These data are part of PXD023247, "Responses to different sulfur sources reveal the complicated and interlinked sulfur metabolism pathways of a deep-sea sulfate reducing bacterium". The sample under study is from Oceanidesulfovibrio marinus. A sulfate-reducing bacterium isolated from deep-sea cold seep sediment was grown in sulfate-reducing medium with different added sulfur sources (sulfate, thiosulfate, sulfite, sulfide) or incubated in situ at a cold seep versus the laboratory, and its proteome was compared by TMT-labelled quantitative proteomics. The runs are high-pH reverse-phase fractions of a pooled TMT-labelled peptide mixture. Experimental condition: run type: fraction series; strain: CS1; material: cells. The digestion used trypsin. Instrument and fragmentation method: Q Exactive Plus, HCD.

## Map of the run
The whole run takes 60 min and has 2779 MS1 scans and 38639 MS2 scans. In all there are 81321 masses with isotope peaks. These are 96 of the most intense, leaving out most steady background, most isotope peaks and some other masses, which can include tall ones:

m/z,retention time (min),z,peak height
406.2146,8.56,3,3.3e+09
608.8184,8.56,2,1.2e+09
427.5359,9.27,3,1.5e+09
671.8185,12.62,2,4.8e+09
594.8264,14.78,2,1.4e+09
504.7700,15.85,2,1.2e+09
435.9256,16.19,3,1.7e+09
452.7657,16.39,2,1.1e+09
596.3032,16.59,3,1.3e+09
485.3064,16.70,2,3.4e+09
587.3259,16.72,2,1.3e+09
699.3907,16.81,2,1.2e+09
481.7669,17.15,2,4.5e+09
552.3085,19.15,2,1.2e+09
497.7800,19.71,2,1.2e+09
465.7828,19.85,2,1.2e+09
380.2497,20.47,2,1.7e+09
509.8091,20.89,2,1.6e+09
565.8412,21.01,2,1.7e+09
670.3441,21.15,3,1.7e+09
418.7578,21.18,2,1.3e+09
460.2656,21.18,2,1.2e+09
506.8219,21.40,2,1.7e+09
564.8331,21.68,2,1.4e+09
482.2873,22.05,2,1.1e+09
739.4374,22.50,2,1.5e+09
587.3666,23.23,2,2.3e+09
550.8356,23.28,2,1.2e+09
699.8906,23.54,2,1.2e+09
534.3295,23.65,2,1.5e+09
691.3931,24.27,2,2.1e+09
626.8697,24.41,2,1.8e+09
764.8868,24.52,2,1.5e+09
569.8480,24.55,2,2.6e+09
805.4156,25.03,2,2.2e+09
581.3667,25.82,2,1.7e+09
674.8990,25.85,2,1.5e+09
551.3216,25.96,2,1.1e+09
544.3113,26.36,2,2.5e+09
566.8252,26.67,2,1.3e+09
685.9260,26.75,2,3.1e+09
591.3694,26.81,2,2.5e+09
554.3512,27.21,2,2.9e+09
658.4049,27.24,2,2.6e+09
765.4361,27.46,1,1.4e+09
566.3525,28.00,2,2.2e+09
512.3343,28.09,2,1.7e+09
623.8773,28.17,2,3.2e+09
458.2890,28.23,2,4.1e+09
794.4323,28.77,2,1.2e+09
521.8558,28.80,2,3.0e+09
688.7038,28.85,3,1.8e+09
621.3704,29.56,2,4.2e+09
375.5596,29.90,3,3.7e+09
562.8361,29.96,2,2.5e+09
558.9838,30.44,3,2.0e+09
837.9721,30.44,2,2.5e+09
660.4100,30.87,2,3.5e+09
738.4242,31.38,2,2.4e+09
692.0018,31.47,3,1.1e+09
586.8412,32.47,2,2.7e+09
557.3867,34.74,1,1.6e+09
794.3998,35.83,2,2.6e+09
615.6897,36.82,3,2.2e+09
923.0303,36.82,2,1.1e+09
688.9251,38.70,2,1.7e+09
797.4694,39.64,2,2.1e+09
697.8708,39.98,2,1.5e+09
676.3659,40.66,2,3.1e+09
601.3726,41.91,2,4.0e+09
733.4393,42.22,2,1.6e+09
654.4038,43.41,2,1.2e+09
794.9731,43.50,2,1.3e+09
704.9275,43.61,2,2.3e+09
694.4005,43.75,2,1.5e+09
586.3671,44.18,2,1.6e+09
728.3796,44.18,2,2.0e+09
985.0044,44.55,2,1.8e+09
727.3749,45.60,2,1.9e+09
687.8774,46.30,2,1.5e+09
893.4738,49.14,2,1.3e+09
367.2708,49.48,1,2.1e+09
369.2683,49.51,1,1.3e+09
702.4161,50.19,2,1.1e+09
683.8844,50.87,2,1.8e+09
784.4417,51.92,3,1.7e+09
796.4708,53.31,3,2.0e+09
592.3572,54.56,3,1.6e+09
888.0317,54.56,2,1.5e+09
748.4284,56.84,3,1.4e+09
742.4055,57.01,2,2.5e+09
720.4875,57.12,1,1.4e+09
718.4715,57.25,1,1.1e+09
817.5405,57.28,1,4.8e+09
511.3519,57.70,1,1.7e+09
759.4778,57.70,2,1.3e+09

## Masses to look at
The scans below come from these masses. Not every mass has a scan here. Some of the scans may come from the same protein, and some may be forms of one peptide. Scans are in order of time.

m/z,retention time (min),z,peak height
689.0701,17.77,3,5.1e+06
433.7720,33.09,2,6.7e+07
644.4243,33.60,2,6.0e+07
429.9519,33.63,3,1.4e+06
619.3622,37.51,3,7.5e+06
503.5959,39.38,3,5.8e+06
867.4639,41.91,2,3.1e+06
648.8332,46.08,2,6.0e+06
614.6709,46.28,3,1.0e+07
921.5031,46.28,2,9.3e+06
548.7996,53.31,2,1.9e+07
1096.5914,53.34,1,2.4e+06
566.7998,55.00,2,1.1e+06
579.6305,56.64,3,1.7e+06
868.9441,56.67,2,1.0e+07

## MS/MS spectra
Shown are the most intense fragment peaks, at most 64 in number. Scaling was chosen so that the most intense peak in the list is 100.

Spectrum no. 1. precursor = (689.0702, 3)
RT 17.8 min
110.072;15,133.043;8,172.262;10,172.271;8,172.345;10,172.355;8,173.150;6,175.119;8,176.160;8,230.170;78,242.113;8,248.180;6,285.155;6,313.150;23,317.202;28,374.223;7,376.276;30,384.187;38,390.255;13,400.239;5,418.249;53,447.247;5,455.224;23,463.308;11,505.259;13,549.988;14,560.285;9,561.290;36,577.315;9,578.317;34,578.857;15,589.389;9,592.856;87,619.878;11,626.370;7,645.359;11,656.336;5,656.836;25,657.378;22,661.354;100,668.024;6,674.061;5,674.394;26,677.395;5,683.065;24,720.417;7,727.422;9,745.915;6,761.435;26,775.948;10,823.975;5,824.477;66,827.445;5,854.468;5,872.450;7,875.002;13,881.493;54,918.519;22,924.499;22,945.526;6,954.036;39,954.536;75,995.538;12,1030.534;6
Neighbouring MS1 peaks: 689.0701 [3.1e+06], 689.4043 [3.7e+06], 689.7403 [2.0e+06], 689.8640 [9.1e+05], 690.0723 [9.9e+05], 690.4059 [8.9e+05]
Likeliest peptide: [+229.1629]-STPPSQK[+229.1629]PGTYSK[+229.1629] (0.99)
Identified fragments: 592.86 [b7^2]; 230.17 [tag ion]; 824.48 [y11^2]; 881.49 [y6]; 418.25 [b2]; 376.28 [y1]; 317.20 [b1]; 683.07 [precursor-H2O^3]; 313.15 [int. PSQ]; 549.99 [y11^3]; 390.26 [a2]; 875.00 [y12^2]; 619.88 [y7^2]; 463.31 [y2]; 775.95 [y10^2]; 727.42 [y4]; 720.42 [b10^2]; 626.37 [y3]; 827.45 [b6]; 400.24 [b2-H2O]

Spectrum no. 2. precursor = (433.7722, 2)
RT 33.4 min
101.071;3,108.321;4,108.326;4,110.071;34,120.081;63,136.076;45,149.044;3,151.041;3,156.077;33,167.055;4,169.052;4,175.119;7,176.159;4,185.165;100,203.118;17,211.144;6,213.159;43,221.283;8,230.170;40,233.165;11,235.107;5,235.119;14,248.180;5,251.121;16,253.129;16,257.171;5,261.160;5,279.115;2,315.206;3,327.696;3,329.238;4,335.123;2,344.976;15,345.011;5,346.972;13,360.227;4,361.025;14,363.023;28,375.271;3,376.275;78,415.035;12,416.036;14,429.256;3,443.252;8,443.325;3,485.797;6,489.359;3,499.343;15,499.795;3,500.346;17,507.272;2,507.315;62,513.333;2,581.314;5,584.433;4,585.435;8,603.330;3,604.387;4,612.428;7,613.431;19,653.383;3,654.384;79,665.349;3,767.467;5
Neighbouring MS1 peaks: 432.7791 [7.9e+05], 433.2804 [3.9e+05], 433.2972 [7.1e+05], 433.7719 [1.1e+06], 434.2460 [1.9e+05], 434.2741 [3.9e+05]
Likeliest peptide: unidentified

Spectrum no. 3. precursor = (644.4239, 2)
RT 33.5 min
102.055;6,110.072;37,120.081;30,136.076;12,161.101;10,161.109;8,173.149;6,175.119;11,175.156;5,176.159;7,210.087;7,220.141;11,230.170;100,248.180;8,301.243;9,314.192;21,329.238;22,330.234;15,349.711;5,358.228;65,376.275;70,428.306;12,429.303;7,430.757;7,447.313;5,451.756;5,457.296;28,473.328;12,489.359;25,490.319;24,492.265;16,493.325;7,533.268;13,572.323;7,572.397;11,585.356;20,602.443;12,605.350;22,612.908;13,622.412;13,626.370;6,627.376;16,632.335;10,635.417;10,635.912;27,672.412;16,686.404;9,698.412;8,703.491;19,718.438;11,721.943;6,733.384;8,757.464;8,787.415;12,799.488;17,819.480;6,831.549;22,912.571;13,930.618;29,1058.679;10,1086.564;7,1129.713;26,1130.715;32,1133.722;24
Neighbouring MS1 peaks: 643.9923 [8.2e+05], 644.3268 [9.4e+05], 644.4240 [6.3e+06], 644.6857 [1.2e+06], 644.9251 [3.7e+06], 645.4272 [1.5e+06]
Likeliest peptide: [+229.1629]-QVQTLLK[+229.1629] (0.99)
Identified fragments: 230.17 [tag ion]; 376.28 [y1]; 358.23 [b1]; 930.62 [y6]; 457.30 [b2]; 635.91 [precursor-NH3^2]; 489.36 [y2]; 831.55 [y5]; 585.36 [b3]; 703.49 [y4]; 799.49 [b5]; 330.23 [a1]; 912.57 [b6]; 602.44 [y3]; 635.42 [precursor-H2O^2]; 686.40 [b4]; 429.30 [a2]

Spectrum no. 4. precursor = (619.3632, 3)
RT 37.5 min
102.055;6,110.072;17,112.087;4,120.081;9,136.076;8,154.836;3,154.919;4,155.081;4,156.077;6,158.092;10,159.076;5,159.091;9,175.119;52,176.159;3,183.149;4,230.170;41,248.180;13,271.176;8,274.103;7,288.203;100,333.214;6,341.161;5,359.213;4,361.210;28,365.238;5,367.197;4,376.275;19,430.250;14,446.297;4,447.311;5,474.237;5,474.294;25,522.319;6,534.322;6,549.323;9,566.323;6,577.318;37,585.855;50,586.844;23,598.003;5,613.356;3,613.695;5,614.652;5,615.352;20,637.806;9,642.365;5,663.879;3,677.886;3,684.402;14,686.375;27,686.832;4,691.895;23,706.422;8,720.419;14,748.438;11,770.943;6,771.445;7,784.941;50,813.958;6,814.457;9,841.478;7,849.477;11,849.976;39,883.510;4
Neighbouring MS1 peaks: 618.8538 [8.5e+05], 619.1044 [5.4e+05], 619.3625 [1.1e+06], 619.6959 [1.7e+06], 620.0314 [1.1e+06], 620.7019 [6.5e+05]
Likeliest peptide: [+229.1629]-MLPDK[+229.1629]EGPIELR (0.99)
Identified fragments: 288.20 [y2]; 175.12 [y1]; 784.94 [b10^2]; 585.86 [y8^2]; 230.17 [tag ion]; 361.21 [b1]; 686.38 [b4]; 474.29 [b2]; 691.90 [y10^2]; 586.84 [b6^2]; 615.35 [b7^2]; 684.40 [y6]; 720.42 [b9^2]; 748.44 [y11^2]; 158.09 [y1-NH3]; 271.18 [y2-NH3]; 841.48 [b11^2]; 333.21 [a1]; 522.32 [b5^2]; 102.06 [E immonium]; 613.70 [precursor-H2O^3 isotope]; 112.09 [R-NH3 immonium]; 446.30 [a2]; 155.08 [int. GP]; 613.36 [precursor-H2O^3]; 663.88 [b8^2]

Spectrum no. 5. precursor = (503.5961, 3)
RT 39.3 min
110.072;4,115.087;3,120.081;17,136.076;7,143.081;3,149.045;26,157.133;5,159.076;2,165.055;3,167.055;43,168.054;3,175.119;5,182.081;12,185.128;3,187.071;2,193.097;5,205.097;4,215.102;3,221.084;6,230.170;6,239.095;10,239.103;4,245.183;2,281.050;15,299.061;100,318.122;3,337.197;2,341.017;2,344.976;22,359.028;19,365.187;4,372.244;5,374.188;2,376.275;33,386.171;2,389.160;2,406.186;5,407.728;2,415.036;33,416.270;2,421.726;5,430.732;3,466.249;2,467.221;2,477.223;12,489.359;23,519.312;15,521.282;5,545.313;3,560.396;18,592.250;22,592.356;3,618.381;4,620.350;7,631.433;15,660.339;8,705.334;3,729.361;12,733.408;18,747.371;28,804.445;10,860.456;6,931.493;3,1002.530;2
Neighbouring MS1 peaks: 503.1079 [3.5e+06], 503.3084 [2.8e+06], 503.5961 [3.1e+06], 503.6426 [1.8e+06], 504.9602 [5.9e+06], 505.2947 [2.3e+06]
Likeliest peptide: [+229.1629]-AAFVDAIDAAC[+57.0215]R (0.99)
Identified fragments: 592.25 [y5]; 733.41 [b5]; 120.08 [F immonium]; 519.31 [b3]; 477.22 [y4]; 804.45 [b6]; 230.17 [tag ion]; 406.19 [y3]; 175.12 [y1]; 372.24 [b2]; 618.38 [b4]; 705.33 [y6]; 318.12 [y2-NH3]; 389.16 [y3-NH3]

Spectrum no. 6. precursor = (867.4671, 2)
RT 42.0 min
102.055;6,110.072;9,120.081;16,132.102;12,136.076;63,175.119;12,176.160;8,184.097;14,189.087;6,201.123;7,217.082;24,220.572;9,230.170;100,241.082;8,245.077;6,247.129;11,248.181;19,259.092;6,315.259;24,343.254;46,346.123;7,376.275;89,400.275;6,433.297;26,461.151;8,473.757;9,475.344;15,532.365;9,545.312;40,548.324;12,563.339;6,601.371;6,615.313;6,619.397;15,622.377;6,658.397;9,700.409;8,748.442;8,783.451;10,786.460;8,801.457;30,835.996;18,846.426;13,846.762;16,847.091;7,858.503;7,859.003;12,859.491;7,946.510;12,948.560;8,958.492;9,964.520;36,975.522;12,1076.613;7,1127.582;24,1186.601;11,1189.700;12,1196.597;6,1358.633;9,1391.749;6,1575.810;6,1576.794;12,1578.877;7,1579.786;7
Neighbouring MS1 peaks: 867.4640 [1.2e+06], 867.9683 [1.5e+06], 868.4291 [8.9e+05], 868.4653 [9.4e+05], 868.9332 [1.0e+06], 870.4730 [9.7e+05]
Likeliest peptide: [+229.1629]-IGYSYEMLGDK[+229.1629] (0.99)
Identified fragments: 230.17 [tag ion]; 376.28 [y1]; 136.08 [Y immonium]; 343.25 [b1]; 315.26 [a1]; 548.32 [y3]; 1186.60 [b8]; 400.28 [b2]; 102.06 [E immonium]; 563.34 [b3]

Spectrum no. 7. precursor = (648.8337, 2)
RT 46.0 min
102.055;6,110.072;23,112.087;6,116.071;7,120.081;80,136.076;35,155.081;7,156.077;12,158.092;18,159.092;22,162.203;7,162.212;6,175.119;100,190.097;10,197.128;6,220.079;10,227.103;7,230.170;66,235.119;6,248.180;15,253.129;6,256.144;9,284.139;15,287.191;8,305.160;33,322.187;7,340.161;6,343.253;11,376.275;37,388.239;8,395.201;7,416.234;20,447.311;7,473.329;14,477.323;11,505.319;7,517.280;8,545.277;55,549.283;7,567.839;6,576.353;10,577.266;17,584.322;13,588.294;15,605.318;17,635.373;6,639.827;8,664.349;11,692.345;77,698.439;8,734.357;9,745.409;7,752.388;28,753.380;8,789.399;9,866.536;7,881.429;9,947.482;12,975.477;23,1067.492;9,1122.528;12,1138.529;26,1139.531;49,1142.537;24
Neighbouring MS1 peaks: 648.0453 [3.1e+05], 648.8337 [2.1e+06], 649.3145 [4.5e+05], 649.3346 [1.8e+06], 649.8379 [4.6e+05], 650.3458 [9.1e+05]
Likeliest peptide: [+229.1629]-GEEFPWFR (0.99)
Identified fragments: 175.12 [y1]; 120.08 [F immonium]; 692.35 [b4]; 230.17 [tag ion]; 545.28 [b3]; 305.16 [y2-NH3]; 752.39 [y5]; 975.48 [b6]; 159.09 [W immonium]; 416.23 [b2]; 158.09 [y1-NH3]; 605.32 [y4]; 284.14 [int. PW]; 588.29 [y4-NH3]; 947.48 [a6]; 664.35 [a4]; 256.14 [int. PW-CO]; 789.40 [b5]; 881.43 [y6]; 517.28 [a3]; 639.83 [precursor-H2O^2]; 388.24 [a2]; 287.19 [b1]; 322.19 [y2]; 102.06 [E immonium]; 112.09 [R-NH3 immonium]

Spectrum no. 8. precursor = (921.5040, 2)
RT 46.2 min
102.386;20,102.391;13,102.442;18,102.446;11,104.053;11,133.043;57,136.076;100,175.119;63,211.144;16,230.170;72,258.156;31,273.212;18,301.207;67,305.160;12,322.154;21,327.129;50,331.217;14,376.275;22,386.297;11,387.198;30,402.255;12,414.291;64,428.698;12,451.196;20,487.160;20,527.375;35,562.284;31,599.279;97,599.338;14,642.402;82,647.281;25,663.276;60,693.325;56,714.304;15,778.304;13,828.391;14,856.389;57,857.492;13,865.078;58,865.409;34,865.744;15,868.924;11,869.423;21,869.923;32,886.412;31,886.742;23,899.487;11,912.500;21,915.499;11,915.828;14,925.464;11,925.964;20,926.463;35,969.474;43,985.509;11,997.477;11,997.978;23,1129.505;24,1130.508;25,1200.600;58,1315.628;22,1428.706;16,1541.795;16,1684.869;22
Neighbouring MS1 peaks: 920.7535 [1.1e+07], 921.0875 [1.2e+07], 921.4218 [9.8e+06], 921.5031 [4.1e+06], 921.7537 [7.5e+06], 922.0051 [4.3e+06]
Likeliest peptide: [+229.1629]-ALLDSQSLTGAYAFR (0.90)
Identified fragments: 136.08 [Y immonium]; 642.40 [b4]; 230.17 [tag ion]; 301.21 [b1]; 414.29 [b2]; 175.12 [y1]; 1200.60 [y11]; 527.38 [b3]; 1315.63 [y12]; 912.50 [precursor-H2O^2]; 273.21 [a1]; 1541.80 [y14]; 1428.71 [y13]; 857.49 [b6]; 305.16 [y2-NH3]; 386.30 [a2]; 985.51 [y9]

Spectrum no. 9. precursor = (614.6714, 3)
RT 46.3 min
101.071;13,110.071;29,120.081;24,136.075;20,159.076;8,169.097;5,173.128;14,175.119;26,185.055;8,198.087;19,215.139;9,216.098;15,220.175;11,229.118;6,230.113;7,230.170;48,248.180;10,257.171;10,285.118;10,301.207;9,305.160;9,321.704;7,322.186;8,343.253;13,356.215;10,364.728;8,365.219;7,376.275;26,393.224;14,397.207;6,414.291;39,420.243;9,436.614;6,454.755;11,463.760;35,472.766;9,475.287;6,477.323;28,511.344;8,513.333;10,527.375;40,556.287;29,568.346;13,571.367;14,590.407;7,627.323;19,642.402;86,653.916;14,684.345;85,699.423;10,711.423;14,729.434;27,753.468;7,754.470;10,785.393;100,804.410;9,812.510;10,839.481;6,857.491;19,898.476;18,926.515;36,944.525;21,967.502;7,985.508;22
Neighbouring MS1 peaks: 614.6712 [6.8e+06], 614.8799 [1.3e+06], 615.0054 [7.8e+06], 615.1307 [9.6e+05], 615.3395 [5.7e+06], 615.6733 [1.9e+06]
The same neutral mass as scan 8, at another charge and at about the same time. The peaks in common include scan 8's b1, b2, b3, b4, b6, y1 and y9.
Likeliest peptide: [+229.1629]-ALLDSQSLTGAYAFR (0.99)
Identified fragments: 785.39 [y7]; 642.40 [b4]; 684.35 [y6]; 230.17 [tag ion]; 527.38 [b3]; 414.29 [b2]; 926.52 [b7-H2O]; 556.29 [y4]; 729.43 [b5]; 175.12 [y1]; 120.08 [F immonium]; 985.51 [y9]; 944.53 [b7]; 136.08 [Y immonium]; 627.32 [y5]; 857.49 [b6]; 198.09 [int. SQ-H2O]; 898.48 [y8]; 216.10 [int. SQ]; 393.22 [y3]; 711.42 [b5-H2O]; 101.07 [Q immonium]; 305.16 [y2-NH3]; 301.21 [b1]; 215.14 [int. LT]; 159.08 [int. TG]; 322.19 [y2]; 967.50 [y9-H2O]; 230.11 [int. TGA]; 229.12 [int. LD]; 839.48 [b6-H2O]

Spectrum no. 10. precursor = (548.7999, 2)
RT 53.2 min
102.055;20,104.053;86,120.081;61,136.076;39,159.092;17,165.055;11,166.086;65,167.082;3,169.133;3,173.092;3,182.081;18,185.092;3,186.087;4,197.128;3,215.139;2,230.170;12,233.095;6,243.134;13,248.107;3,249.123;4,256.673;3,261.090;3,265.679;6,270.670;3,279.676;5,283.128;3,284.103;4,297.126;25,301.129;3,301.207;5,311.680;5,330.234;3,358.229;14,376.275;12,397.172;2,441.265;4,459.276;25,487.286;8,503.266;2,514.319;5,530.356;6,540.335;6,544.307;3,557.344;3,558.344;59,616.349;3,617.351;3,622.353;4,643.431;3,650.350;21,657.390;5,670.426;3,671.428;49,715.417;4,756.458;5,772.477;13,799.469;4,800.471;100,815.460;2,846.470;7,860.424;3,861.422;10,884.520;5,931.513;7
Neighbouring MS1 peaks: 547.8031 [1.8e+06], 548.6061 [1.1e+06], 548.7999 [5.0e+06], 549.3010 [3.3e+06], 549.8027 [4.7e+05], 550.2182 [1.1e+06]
Likeliest peptide: [+229.1629]-QTVLEMF (0.98)
Identified fragments: 800.47 [b5]; 104.05 [M immonium]; 166.09 [y1]; 120.08 [F immonium]; 558.34 [b3]; 671.43 [b4]; 297.13 [y2]; 459.28 [b2]; 102.06 [E immonium]; 358.23 [b1]; 243.13 [int. LE]; 772.48 [a5]; 230.17 [tag ion]; 931.51 [b6]; 233.10 [int. EM-CO]; 540.34 [b3-H2O]; 441.27 [b2-H2O]; 261.09 [int. EM]; 643.43 [a4]; 330.23 [a1]; 215.14 [int. LE-CO]

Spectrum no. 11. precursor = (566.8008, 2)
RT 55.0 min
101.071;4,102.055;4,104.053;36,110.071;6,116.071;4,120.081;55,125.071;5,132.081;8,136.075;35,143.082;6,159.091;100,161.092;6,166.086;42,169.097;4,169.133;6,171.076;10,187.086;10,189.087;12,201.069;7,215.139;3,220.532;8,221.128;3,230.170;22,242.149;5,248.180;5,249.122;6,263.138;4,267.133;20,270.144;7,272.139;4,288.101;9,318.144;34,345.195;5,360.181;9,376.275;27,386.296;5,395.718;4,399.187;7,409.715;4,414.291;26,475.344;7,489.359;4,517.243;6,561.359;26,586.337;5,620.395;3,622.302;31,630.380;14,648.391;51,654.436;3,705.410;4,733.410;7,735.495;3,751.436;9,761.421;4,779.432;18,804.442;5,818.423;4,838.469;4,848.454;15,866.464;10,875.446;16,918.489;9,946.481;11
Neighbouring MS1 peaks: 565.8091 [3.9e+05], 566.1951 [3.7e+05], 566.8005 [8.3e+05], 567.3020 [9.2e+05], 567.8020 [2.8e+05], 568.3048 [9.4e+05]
Likeliest peptide: no reliable match

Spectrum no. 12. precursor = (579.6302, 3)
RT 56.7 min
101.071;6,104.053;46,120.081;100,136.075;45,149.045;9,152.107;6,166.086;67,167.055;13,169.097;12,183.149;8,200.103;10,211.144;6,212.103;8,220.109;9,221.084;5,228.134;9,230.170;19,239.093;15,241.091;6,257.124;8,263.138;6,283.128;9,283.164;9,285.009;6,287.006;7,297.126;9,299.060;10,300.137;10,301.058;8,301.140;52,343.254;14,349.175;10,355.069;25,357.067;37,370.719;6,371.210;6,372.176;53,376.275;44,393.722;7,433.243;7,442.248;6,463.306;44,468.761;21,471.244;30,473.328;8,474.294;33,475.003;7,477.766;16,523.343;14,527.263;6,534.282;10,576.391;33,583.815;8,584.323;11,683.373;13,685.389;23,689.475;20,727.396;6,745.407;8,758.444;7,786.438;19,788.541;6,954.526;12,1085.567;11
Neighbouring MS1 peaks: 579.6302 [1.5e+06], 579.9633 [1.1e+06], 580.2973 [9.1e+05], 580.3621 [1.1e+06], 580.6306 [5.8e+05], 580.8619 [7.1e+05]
Likeliest peptide: [+229.1629]-IMPNTPAMVQAGMF (0.99)
Identified fragments: 120.08 [F immonium]; 166.09 [y1]; 104.05 [M immonium]; 474.29 [b2]; 685.39 [b4]; 786.44 [b5]; 230.17 [tag ion]; 343.25 [b1]; 954.53 [b7]; 1085.57 [b8]; 300.14 [int. PAM]; 297.13 [y2]; 257.12 [int. QAG]; 758.44 [a5]; 101.07 [Q immonium]; 527.26 [int. PAMVQ]

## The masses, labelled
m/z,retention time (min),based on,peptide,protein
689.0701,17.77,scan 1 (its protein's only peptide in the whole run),[+229.1629]-STPPSQK[+229.1629]PGTYSK[+229.1629],rlpA (rests on one peptide)
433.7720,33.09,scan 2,unlabelled,-
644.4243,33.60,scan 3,[+229.1629]-QVQTLLK[+229.1629],proC
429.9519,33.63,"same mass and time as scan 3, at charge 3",[+229.1629]-QVQTLLK[+229.1629],proC
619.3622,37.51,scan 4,[+229.1629]-MLPDK[+229.1629]EGPIELR,Glucan biosynthesis protein D (A0A6P1ZII5)
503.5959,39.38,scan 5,[+229.1629]-AAFVDAIDAAC[+57.0215]R,proC
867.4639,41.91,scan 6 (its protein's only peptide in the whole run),[+229.1629]-IGYSYEMLGDK[+229.1629],ybgF (rests on one peptide)
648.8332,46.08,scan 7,[+229.1629]-GEEFPWFR,Glucan biosynthesis protein D (A0A6P1ZII5)
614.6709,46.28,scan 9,[+229.1629]-ALLDSQSLTGAYAFR,Glucan biosynthesis protein D (A0A6P1ZII5)
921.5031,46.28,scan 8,[+229.1629]-ALLDSQSLTGAYAFR,Glucan biosynthesis protein D (A0A6P1ZII5)
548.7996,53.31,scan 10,[+229.1629]-QTVLEMF,proC
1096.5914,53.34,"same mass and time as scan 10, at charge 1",[+229.1629]-QTVLEMF,proC
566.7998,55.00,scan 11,unlabelled,-
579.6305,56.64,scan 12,[+229.1629]-IMPNTPAMVQAGMF,proC
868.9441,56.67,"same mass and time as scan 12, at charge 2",[+229.1629]-IMPNTPAMVQAGMF,proC

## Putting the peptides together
- Scans 3, 5, 10 and 12: 4 peptides of Pyrroline-5-carboxylate reductase (proC, A0A6P1ZEE9). These scans cover residues 72-78, 115-128, 143-149 and 248-259 of its 266 residues.
- Scans 4, 7, 8 and 9: 3 peptides of Glucan biosynthesis protein D (DQK91_08530, A0A6P1ZII5). These scans cover residues 203-210, 228-242 and 509-520 of its 544 residues.